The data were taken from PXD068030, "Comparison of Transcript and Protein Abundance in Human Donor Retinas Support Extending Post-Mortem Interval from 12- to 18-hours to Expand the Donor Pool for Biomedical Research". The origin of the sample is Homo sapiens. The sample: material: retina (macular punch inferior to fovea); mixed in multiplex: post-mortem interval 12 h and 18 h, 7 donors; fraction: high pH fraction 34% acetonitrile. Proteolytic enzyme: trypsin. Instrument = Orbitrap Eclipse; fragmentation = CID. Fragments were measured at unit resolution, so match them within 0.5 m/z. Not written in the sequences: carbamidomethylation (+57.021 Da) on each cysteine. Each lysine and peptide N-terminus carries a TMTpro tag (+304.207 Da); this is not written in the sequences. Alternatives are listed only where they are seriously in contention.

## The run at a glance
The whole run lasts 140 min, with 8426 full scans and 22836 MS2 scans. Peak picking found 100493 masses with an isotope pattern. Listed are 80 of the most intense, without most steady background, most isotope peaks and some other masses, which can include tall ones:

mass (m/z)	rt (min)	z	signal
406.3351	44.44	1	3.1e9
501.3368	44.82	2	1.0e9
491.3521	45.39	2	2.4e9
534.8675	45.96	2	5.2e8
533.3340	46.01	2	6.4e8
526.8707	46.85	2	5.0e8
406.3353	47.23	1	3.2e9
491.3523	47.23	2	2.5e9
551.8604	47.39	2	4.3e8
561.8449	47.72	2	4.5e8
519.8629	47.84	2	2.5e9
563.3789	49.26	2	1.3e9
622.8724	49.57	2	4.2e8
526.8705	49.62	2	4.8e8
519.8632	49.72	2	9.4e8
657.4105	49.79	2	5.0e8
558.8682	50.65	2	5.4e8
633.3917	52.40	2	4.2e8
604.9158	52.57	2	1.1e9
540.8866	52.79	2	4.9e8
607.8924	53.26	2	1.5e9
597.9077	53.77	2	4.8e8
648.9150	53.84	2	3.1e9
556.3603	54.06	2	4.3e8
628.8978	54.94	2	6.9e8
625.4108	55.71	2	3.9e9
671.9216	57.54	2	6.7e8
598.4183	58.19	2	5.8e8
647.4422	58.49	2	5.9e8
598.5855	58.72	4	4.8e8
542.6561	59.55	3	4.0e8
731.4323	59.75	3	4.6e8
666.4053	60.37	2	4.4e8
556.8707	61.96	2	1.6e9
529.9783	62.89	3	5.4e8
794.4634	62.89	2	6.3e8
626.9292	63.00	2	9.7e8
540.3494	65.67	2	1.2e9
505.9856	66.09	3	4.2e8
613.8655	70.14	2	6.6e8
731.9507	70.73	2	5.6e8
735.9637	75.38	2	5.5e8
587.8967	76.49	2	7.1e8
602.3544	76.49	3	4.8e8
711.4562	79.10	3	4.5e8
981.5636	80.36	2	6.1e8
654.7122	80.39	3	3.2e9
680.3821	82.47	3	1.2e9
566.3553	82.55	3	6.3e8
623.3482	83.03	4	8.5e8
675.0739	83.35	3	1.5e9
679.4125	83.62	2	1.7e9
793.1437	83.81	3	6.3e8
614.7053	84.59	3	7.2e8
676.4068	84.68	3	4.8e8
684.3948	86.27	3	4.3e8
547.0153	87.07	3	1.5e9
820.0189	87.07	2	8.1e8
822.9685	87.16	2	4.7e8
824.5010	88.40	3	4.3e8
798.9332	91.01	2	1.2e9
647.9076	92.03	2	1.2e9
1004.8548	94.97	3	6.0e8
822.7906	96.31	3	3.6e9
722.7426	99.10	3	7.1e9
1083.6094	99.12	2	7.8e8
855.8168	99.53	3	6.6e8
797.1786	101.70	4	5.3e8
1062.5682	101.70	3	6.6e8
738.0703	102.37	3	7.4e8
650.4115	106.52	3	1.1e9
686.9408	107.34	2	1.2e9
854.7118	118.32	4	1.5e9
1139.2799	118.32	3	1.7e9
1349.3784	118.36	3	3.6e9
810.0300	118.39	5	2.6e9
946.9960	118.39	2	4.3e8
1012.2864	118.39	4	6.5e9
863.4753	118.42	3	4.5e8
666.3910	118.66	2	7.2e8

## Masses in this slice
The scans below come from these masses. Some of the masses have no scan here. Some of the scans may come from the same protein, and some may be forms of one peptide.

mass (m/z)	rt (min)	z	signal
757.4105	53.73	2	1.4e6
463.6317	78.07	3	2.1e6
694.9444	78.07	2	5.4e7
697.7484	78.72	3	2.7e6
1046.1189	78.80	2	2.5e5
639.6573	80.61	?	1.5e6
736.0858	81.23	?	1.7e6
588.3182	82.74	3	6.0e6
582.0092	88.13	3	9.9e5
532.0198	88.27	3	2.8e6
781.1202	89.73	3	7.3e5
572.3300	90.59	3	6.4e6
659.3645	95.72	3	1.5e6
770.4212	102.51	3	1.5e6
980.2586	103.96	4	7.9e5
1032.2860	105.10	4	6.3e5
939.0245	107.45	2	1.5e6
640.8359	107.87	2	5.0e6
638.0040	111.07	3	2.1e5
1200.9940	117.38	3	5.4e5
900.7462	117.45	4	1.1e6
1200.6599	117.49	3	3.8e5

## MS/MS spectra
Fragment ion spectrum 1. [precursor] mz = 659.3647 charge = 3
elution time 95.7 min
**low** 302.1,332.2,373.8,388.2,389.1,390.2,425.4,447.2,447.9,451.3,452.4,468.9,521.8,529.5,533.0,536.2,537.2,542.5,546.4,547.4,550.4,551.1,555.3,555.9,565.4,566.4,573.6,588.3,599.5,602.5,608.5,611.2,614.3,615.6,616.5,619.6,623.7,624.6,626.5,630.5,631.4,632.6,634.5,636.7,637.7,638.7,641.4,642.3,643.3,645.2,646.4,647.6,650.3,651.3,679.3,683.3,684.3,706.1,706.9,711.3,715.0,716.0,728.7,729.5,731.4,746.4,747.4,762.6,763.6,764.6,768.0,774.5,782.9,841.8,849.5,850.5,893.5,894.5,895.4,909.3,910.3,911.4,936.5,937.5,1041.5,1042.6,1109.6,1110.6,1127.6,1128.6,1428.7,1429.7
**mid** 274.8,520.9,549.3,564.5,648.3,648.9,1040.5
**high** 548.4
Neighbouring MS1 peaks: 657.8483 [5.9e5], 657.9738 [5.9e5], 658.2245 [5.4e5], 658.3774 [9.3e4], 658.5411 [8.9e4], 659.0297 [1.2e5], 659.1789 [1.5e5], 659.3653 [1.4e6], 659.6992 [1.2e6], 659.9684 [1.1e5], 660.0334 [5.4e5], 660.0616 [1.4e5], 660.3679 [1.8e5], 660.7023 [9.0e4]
Interpretation: DLNVFFSWDPK, 99%
Matched peaks: y2 at 548.4; y2 13C at 549.3; b7^2+ at 564.5; b6^2+ at 520.9; b8-H2O^2+ at 648.3; b6 at 1040.5; y2^2+ at 274.8; b9^2+ at 715.0; b4 at 746.4; y1 at 451.3; b5 at 893.5; b7-H2O at 1109.6; b6 13C at 1041.5; b5 13C at 894.5; b7 at 1127.6; y6^2+ at 542.5; b5^2+ at 447.2; b9 at 1428.7; b4 13C at 747.4; y5^2+ at 468.9; b9 13C at 1429.7; y4 at 849.5; y5 at 936.5; y1 13C at 452.4; b7 13C at 1128.6; y4 13C at 850.5; y5 13C at 937.5

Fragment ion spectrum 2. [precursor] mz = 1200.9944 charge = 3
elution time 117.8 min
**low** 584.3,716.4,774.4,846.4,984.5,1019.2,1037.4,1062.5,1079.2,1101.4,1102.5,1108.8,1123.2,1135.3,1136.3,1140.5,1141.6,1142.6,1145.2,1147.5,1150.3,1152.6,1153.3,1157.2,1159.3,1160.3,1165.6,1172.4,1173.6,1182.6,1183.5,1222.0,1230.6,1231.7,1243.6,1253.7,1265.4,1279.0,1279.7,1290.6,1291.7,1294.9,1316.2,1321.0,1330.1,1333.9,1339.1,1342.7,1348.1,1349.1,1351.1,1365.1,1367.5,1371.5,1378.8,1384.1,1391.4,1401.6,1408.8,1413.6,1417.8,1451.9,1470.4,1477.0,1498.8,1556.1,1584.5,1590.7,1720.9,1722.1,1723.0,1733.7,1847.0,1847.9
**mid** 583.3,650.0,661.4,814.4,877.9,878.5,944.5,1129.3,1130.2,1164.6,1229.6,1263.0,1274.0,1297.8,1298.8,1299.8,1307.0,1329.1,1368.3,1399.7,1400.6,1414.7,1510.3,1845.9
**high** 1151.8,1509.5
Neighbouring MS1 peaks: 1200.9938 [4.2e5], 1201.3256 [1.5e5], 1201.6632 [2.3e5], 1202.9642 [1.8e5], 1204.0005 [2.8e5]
Interpretation: YDPSVKPPFDIGFEGIGEVVALGLSASAR with an M+1 precursor, 99%
Matched peaks: y27^2+ at 1509.5; y23^2+ at 1151.8; b10^2+ at 877.9; b2 at 583.3; b6^2+ at 650.0; b6 at 1298.8; b6 13C at 1299.8; y13 at 1229.6; y19 at 1845.9; y24^2+ at 1368.3; y10 at 944.5; y7 at 661.4; b14^2+ at 1101.4; b22^2+ at 1470.4; y19 13C at 1847.0; b23^2+ at 1498.8; y13 13C at 1230.6; y25^2+ at 1417.8; y8 at 774.4; b2 13C at 584.3; y14 at 1342.7; b21^2+ at 1413.6

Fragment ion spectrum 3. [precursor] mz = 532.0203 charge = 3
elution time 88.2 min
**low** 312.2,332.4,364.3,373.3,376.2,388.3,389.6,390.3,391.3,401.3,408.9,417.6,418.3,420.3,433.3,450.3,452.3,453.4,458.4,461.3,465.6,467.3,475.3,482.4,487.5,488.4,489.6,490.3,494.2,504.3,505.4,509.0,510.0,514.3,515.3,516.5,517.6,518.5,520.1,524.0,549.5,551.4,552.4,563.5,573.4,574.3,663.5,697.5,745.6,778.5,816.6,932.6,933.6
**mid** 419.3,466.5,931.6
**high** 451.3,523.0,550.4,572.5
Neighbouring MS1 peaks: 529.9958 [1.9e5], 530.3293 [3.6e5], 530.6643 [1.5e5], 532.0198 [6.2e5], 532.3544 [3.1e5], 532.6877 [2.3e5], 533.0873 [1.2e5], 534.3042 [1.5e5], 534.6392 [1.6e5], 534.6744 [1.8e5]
Interpretation: IITLADIVK, 99%
Matched peaks: b8^2+ at 572.5; b7^2+ at 523.0; y2 at 550.4; y1 at 451.3; b6^2+ at 466.5; b6 at 931.6; y2 13C at 551.4; b1 at 418.3; y1 13C at 452.3; b6 13C at 932.6; b5^2+ at 408.9; b4^2+ at 373.3; b8-H2O^2+ at 563.5; y3^2+ at 332.4

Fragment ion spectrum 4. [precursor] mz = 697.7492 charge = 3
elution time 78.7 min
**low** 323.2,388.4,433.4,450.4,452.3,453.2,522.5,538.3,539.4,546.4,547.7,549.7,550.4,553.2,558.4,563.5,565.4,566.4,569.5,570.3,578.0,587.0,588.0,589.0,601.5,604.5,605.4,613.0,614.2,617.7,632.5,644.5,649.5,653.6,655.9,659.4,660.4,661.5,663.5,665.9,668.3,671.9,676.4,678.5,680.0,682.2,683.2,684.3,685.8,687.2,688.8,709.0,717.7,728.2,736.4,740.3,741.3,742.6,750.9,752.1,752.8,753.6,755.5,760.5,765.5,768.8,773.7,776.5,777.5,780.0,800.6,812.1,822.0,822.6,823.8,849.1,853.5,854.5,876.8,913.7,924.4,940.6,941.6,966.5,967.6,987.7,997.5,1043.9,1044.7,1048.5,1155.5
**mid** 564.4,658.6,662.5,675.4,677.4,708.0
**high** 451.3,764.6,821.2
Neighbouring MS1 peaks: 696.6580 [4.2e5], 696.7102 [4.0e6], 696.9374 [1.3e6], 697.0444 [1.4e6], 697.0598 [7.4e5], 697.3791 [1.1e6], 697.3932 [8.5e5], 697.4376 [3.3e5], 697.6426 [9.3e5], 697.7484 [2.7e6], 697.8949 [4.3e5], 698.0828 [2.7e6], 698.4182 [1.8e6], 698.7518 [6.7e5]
Interpretation: WIAPPAGTGCVILK, 99%
Matched peaks: b12^2+ at 764.6; b13^2+ at 821.2; y1 at 451.3; y2 at 564.4; y3 at 677.4; b3 at 675.4; b10^2+ at 658.6; b11^2+ at 708.0; y1 13C at 452.3; b3 13C at 676.4; y2 13C at 565.4; y3 13C at 678.5; y4 at 776.5; b6 at 940.6; y2-H2O at 546.4; y4 13C at 777.5; b6 13C at 941.6; b7 at 997.5

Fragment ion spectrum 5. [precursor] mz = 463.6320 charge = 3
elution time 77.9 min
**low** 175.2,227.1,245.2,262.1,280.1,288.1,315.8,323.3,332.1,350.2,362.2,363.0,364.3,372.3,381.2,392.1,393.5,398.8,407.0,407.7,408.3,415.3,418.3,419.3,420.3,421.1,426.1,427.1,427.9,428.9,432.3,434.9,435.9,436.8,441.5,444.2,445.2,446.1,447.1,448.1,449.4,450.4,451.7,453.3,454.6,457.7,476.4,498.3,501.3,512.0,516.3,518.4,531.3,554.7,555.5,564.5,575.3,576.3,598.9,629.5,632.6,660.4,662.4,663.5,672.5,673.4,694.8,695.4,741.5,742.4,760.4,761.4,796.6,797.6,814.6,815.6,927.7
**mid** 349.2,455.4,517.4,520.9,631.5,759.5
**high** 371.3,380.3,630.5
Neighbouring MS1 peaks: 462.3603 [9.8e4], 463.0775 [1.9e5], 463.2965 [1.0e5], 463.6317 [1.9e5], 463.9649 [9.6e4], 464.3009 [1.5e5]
Interpretation: LVLPSLISSR, 99%
Matched peaks: y7^2+ at 380.3; b3 at 630.5; y7-H2O^2+ at 371.3; b2 at 517.4; b7^2+ at 520.9; b6-H2O^2+ at 455.4; b3 13C at 631.5; y7 at 759.5; y3 at 349.2; y7-H2O at 741.5; b3^2+ at 315.8; b8^2+ at 564.5; y4-NH3 at 445.2; b5-H2O^2+ at 398.8; b5-H2O at 796.6; y2 at 262.1; b2 13C at 518.4; y8^2+ at 436.8; y7 13C at 760.4; y6 at 662.4; y5 at 575.3; b1 at 418.3; b5 at 814.6; b5-H2O 13C at 797.6; y3 13C at 350.2; b5 13C at 815.6; y6 13C at 663.5; y5 13C at 576.3

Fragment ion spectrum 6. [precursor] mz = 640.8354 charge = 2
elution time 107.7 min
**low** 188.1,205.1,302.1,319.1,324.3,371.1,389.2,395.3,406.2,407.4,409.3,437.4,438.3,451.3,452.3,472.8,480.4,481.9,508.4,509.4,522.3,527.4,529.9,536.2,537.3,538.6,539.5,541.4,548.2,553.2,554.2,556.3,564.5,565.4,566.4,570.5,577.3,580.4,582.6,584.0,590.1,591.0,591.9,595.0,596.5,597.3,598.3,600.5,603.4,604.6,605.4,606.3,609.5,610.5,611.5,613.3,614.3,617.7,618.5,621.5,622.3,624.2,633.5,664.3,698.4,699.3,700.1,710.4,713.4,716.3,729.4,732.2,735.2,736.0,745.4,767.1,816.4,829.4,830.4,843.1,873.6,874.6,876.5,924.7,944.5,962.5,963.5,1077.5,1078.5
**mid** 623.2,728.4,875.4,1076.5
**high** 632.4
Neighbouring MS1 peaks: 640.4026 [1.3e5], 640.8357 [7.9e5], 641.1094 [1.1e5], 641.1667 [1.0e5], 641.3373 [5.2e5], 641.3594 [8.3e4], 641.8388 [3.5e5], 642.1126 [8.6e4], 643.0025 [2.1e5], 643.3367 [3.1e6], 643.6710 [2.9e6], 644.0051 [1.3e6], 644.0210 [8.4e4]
Interpretation: FLYFSNW, 99%
Matched peaks: b6 at 1076.5; b3 at 728.4; b4 at 875.4; b6 13C at 1077.5; b5 at 962.5; y4 at 553.2; b2 at 565.4; b4 13C at 876.5; y3 at 406.2; y2 at 319.1; b3 13C at 729.4; y5 at 716.3; y3-NH3 at 389.2; b5 13C at 963.5; y1 at 205.1; b1 at 452.3; y6 at 829.4; y4-NH3 at 536.2; y4 13C at 554.2; b2 13C at 566.4; y6 13C at 830.4; y3 13C at 407.4

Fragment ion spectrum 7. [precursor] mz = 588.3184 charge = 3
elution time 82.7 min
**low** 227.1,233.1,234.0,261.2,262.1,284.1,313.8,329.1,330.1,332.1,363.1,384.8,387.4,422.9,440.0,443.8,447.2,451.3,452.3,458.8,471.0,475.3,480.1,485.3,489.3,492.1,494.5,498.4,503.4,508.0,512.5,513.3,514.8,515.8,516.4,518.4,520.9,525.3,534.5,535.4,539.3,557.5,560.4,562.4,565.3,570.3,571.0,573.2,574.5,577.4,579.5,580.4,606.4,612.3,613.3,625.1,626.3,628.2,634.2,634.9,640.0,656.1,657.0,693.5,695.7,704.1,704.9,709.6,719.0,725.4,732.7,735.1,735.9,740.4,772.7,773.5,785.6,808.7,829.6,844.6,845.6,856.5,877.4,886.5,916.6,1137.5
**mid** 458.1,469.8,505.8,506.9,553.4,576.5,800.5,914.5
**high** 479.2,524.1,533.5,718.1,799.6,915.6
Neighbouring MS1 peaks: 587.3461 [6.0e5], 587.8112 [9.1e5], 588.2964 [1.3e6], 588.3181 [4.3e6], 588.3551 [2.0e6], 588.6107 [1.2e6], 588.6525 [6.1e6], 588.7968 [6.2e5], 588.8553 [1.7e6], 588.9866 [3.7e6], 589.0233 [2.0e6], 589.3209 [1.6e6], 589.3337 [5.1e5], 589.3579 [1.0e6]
Interpretation: AIHFIHQPWYF, 99%
Matched peaks: b9^2+ at 718.1; b10^3+ at 533.5; b10^2+ at 799.6; b9^3+ at 479.2; b7^2+ at 576.5; y2 at 329.1; b6^2+ at 512.5; y4 at 612.3; b2 at 489.3; b3^2+ at 313.8; b8^2+ at 625.1; y4 13C at 613.3; y5 at 740.4; y8 at 1137.5

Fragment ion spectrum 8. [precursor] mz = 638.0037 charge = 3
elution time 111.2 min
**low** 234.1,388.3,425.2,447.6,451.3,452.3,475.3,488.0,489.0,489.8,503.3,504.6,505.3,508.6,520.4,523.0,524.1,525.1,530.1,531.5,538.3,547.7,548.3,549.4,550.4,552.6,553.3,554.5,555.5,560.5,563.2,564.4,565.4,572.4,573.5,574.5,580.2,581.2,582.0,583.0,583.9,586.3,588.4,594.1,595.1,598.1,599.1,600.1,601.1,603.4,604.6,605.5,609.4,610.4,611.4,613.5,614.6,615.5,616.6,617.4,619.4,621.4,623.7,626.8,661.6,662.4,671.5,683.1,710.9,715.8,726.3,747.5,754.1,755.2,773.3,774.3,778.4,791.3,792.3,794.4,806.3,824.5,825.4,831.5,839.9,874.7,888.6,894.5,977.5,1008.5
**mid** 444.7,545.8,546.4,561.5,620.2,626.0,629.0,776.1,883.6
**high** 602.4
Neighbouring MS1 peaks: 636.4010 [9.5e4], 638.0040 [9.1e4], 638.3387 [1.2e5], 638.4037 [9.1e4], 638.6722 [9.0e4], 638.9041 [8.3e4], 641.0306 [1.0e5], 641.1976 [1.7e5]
Interpretation: VVMLFNIENWQSQ, 90%
Matched peaks: b7^2+ at 561.5; b10^2+ at 776.1; b12^2+ at 883.6; b8^2+ at 626.0; y6 at 791.3; b4 at 747.5; y2 at 234.1; y5 at 662.4; y6 13C at 792.3; b2 at 503.3; y4 at 548.3; b6 at 1008.5; b5 at 894.5

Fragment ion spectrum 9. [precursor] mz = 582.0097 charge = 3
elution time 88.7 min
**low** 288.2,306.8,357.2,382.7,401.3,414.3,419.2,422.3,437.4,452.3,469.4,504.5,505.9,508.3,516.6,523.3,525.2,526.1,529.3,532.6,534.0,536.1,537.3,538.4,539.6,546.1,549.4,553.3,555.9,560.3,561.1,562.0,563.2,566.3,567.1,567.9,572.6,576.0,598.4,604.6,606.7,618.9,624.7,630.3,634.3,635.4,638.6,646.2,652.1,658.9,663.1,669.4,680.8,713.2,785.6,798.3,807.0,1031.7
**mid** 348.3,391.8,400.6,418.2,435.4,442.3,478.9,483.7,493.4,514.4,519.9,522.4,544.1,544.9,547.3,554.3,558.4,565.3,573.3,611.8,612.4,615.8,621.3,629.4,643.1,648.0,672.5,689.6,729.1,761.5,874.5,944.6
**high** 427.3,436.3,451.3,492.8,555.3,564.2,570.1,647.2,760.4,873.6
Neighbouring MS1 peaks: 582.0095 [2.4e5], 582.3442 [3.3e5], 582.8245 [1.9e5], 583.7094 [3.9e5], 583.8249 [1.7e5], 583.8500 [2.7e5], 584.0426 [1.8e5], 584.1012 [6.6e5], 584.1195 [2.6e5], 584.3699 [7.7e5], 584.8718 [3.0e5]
Interpretation: HIGTSALMDLLLR, 80%; alternatively HIGTSAIMDLLLR, 20%
Leucine and isoleucine cannot be told apart here.
Matched peaks (first sequence): y6 at 760.4; b6-H2O^2+ at 427.3; b7^2+ at 492.8; b6^2+ at 436.3; b2 at 555.3; y7 at 873.6; y5 at 629.4; b9^2+ at 615.8; b1 at 442.3; b11^2+ at 729.1; b8^2+ at 558.4; b10^2+ at 672.5; y6 13C at 761.5; b3 at 612.4; y7 13C at 874.5; y4 at 514.4; y8 at 944.6; b12^2+ at 785.6; y5 13C at 630.3; b4^2+ at 357.2; y3 at 401.3; y12^2+ at 652.1; y9 at 1031.7; b3^2+ at 306.8; y2 at 288.2; a1 at 414.3; y9^2+ at 516.6

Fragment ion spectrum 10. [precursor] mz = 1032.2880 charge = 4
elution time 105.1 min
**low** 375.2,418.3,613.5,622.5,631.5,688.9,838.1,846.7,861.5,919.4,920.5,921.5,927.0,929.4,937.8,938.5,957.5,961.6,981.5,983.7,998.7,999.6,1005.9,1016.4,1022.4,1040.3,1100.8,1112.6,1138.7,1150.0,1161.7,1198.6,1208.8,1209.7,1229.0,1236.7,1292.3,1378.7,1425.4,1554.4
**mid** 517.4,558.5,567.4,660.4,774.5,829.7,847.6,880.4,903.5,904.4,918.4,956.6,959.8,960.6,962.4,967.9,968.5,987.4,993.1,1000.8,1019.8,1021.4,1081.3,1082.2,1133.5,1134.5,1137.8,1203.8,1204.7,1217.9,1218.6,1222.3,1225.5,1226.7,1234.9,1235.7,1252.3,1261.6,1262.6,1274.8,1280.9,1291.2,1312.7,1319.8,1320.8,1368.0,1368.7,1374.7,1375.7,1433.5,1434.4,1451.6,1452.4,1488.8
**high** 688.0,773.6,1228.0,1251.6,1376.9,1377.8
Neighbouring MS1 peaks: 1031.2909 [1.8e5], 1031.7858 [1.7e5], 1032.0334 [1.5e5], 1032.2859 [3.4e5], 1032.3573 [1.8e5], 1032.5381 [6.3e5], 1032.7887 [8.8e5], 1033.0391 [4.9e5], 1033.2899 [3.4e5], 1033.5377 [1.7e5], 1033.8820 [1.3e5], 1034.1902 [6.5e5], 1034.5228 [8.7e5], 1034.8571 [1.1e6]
Interpretation: LLENEETQINGFCIIENFKGFTM[Oxidation]QQAASLR, 99%
Matched peaks: y21^2+ at 1376.9; b9^2+ at 688.0; y7 or b11^2+ at 773.6; y18^2+ at 1217.9; y16^2+ at 1081.3; y21^3+ at 918.4; y11 at 1225.5; y12^2+ at 829.7; b19^2+ at 1451.6; b9 at 1374.7; b5 at 903.5; y20^2+ at 1319.8; y22^2+ at 1433.5; y9 at 1021.4; y17^2+ at 1137.8; b8 at 1261.6; b3 at 660.4; b9 13C at 1375.7; b5 13C at 904.4; b10 at 1488.8; y19^2+ at 1291.2; b8 13C at 1262.6; y5 at 517.4; b15^2+ at 1040.3; b17^2+ at 1161.7; y9 13C at 1022.4; y3 at 375.2; b1 at 418.3; y8 at 920.5; y11^2+ at 613.5

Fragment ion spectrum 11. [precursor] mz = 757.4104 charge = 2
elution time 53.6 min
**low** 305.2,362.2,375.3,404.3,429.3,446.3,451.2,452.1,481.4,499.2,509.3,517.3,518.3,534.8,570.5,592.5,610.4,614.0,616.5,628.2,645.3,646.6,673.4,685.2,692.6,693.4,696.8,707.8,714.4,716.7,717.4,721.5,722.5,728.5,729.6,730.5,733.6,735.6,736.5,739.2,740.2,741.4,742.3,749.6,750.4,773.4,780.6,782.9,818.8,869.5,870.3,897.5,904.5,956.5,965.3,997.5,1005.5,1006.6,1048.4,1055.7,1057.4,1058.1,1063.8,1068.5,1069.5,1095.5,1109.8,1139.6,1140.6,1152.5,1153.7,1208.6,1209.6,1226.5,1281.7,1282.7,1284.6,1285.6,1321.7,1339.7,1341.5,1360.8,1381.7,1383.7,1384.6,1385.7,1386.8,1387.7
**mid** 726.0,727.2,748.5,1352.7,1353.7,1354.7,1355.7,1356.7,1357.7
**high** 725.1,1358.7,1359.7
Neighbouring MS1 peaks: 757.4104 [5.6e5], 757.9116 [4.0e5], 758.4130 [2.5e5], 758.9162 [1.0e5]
Interpretation: GFTMQQAASLR, 90%
Matched peaks: precursor-H2O^2+ at 748.5; y9 at 1005.5; b7 at 1068.5; b4 at 741.4; y5 at 517.3; y10 at 1152.5; b3 at 610.4; b6 at 997.5; b8 at 1139.6; b9-NH3 at 1209.6; b2 at 509.3; b5 at 869.5; y8 at 904.5; b10 at 1339.7; y6 at 645.3; b10-H2O at 1321.7; b1 at 362.2; y7 at 773.4; y4 at 446.3; b9-H2O at 1208.6; y3 at 375.3; b5 13C at 870.3; b7 13C at 1069.5; y10 13C at 1153.7; y9 13C at 1006.6; y5 13C at 518.3; b8 13C at 1140.6

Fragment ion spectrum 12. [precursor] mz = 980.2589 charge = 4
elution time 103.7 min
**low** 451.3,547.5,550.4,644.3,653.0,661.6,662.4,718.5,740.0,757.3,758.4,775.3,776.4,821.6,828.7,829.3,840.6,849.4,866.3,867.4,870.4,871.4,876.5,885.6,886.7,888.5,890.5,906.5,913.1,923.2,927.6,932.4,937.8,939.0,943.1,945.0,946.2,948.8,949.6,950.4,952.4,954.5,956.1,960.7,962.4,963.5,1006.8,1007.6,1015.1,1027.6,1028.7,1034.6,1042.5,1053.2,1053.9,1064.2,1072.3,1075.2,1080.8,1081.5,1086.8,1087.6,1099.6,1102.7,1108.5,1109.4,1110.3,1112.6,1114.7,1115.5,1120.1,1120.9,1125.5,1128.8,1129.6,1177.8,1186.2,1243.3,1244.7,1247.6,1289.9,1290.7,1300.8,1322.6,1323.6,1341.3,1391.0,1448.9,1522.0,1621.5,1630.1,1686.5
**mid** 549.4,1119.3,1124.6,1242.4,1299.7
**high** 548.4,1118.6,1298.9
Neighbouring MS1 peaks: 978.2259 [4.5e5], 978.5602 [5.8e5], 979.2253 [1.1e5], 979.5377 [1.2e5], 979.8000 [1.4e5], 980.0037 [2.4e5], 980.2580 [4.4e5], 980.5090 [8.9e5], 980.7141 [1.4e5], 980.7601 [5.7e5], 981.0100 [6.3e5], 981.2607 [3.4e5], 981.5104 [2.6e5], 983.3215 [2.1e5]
Interpretation: VFVHGDDLSGFYQEIDENILPSDFGGTLPK, 99%
Matched peaks: b20^2+ at 1298.9; y2 at 548.4; b19^2+ at 1242.4; y2 13C at 549.4; y12^2+ at 775.3; y17^2+ at 1075.2; b17^2+ at 1128.8; y1 at 451.3; b16^2+ at 1064.2; b24^2+ at 1522.0

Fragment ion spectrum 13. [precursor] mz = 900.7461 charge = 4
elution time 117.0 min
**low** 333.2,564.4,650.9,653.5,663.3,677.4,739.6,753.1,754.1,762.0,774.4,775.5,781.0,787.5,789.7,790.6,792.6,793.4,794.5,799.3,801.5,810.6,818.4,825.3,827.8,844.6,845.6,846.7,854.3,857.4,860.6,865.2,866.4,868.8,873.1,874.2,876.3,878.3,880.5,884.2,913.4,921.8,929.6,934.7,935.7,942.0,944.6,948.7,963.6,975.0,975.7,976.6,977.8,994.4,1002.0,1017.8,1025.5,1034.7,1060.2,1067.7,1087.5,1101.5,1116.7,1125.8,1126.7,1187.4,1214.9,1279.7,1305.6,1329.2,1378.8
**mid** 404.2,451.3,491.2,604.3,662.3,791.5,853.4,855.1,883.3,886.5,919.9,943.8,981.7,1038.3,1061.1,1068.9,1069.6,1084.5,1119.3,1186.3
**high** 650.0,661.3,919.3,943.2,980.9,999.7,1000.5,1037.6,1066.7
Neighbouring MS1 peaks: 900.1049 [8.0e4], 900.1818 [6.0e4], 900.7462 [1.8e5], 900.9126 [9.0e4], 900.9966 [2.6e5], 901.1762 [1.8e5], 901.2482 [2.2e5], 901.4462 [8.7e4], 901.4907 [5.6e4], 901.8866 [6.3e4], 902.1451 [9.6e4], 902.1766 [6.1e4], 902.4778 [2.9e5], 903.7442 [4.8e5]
Interpretation: YDPSVKPPFDIGFEGIGEVVALGLSASAR, 99%
Matched peaks: y20^2+ at 980.9; b6^2+ at 650.0; y7 at 661.3; y4 at 404.2; y5 at 491.2; y6 at 604.3; b16^2+ at 1186.3; y9 at 845.6; b11^2+ at 934.7; b14^2+ at 1101.5; y8 at 774.4; b5 at 866.4; b10^2+ at 878.3; b17^2+ at 1214.9; y3 at 333.2; y11-H2O at 1025.5

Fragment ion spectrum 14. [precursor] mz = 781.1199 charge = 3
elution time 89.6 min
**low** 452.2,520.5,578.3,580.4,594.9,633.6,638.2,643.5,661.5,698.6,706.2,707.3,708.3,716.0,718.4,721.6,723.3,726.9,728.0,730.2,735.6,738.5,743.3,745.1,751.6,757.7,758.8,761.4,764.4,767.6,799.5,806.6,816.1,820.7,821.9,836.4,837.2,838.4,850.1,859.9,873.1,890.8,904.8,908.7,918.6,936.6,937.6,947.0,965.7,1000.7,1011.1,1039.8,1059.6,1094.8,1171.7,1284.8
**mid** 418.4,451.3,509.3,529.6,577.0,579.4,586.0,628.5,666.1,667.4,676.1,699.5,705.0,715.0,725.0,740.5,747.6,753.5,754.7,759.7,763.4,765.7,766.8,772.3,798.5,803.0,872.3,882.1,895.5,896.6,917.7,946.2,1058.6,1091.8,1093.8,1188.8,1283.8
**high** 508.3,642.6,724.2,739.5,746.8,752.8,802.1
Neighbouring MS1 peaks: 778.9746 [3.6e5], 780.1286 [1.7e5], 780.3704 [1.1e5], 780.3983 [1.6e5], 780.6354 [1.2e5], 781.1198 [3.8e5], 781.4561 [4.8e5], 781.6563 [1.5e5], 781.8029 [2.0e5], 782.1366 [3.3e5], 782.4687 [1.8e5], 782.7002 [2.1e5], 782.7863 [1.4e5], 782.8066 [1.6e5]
Interpretation: LPIAVN[Deamidated]GSLIYGVCAGK, 90%
Matched peaks: b13^2+ at 802.1; y2 at 508.3; b10^2+ at 642.6; y4 at 739.5; b12^2+ at 752.8; b11^2+ at 724.2; b9-H2O^2+ at 577.0; y1 at 451.3; y6 at 895.5; y3 at 579.4; b5 at 798.5; b9^2+ at 586.0; y7 at 1058.6; b16^2+ at 946.2; b15^2+ at 917.7; b14^2+ at 882.1; b1 at 418.4; b10 at 1283.8; y4 13C at 740.5; b4 at 699.5; y2 13C at 509.3; y11^2+ or b11-H2O^2+ at 715.0; b3 at 628.5; b5 13C at 799.5; y7 13C at 1059.6; y5 at 838.4; y8 at 1171.7; y3 13C at 580.4; y1 13C at 452.2

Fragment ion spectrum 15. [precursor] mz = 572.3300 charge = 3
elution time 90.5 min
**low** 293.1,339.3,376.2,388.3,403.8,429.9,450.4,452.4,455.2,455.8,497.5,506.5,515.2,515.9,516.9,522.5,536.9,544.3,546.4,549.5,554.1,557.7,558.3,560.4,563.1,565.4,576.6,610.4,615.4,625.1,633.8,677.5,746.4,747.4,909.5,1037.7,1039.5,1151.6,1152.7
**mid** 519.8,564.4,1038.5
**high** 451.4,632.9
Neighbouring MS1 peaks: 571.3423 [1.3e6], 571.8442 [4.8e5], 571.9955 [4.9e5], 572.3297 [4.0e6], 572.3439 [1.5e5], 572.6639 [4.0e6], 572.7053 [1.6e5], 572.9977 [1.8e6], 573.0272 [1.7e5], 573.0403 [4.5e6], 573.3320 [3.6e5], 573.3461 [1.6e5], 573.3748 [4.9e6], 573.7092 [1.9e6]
Interpretation: FYMYEILK, 50%; alternatively FYMYELLK, 50%
Leucine and isoleucine cannot be told apart here.
Matched peaks (first sequence): y1 at 451.4; b5^2+ at 519.8; y2 at 564.4; b5 at 1038.5; b3 at 746.4; b4^2+ at 455.2; b5 13C at 1039.5; b6^2+ at 576.6; y3 at 677.5; b6 at 1151.6; b4 at 909.5; y2 13C at 565.4; b3 13C at 747.4; b6 13C at 1152.7; b2 at 615.4

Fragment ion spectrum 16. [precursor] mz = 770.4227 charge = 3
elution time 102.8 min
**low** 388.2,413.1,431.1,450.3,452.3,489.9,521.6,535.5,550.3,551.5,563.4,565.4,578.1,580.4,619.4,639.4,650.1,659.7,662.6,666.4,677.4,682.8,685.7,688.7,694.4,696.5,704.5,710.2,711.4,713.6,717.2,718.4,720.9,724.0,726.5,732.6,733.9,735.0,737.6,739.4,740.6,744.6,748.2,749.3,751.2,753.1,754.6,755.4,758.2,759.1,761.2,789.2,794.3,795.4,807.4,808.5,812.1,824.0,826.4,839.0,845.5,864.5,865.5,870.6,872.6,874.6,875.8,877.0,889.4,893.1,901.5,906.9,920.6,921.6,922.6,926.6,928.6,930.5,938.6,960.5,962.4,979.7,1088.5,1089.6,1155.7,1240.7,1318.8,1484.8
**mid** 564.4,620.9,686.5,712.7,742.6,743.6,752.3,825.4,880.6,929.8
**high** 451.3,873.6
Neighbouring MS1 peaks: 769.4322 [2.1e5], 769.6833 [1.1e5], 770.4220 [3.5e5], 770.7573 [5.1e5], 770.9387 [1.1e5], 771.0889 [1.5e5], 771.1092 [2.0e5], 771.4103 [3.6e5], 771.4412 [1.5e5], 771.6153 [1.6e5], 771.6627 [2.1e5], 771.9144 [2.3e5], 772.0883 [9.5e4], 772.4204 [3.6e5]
Interpretation: VFDVVNFDMINM[Oxidation]LK, 99%
Matched peaks: b12^2+ at 873.6; y1 at 451.3; y2 at 564.4; b9^2+ at 686.5; y4 at 825.4; b8^2+ at 620.9; b13^2+ at 929.8; b5 at 864.5; b10-H2O^2+ at 733.9; y3 at 711.4; b7^2+ at 563.4; y4^2+ at 413.1; b10 at 1484.8; y1 13C at 452.3; y4 13C at 826.4; y3-NH3 at 694.4; b5 13C at 865.5; y5 at 938.6; b8 at 1240.7; y4-H2O at 807.4; y2 13C at 565.4

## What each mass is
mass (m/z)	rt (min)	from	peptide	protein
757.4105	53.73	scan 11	GFTMQQAASLR	RLBP1
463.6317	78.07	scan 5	LVLPSLISSR	SELENBP1
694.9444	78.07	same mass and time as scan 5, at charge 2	LVLPSLISSR	SELENBP1
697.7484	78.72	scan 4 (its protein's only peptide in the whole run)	WIAPPAGTGCVILK	SPON1 (rests on one peptide)
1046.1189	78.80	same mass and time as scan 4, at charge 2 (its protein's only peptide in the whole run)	WIAPPAGTGCVILK	SPON1 (rests on one peptide)
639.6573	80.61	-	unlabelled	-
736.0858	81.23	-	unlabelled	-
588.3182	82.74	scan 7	AIHFIHQPWYF	RLBP1
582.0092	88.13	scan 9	HIGTSALMDLLLR (I or L uncertain)	PPP6R2 (or a close relative)
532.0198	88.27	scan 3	IITLADIVK	CSNK2A1 (or a close relative)
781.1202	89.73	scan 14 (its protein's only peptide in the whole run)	LPIAVN[Deamidated]GSLIYGVCAGK	GATB (rests on one peptide)
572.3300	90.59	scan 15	FYMYEILK (I or L uncertain)	CSNK2A1 (or a close relative)
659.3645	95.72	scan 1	DLNVFFSWDPK	NAA25
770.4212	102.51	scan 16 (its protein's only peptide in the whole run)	VFDVVNFDMINM[Oxidation]LK	PPWD1 (rests on one peptide)
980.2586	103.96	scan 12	VFVHGDDLSGFYQEIDENILPSDFGGTLPK	RLBP1
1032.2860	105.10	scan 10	LLENEETQINGFCIIENFKGFTM[Oxidation]QQAASLR	RLBP1
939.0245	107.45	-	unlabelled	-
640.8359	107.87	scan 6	FLYFSNW	SELENBP1
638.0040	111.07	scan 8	VVMLFNIENWQSQ	RLBP1
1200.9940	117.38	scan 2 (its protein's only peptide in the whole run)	YDPSVKPPFDIGFEGIGEVVALGLSASAR with an M+1 precursor	PTGR3 (rests on one peptide)
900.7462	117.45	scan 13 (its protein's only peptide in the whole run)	YDPSVKPPFDIGFEGIGEVVALGLSASAR	PTGR3 (rests on one peptide)
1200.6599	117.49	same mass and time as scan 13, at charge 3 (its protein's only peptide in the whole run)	YDPSVKPPFDIGFEGIGEVVALGLSASAR	PTGR3 (rests on one peptide)

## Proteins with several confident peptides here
- Scans 3 and 15: 2 peptides of Casein kinase II subunit alpha (CSNK2A1, P68400). These scans cover residues 94-102 and 135-142 of its 391 residues. Each could also come from a close relative.
- Scans 5 and 6: 2 peptides of Methanethiol oxidase (SELENBP1, Q13228). These scans cover residues 94-103 and 321-327 of its 472 residues.
- Scans 7, 8, 10, 11 and 12: 5 peptides of Retinaldehyde-binding protein 1 (RLBP1, P12271). These scans cover residues 157-169, 187-216, 237-247 and 266-295 of its 317 residues.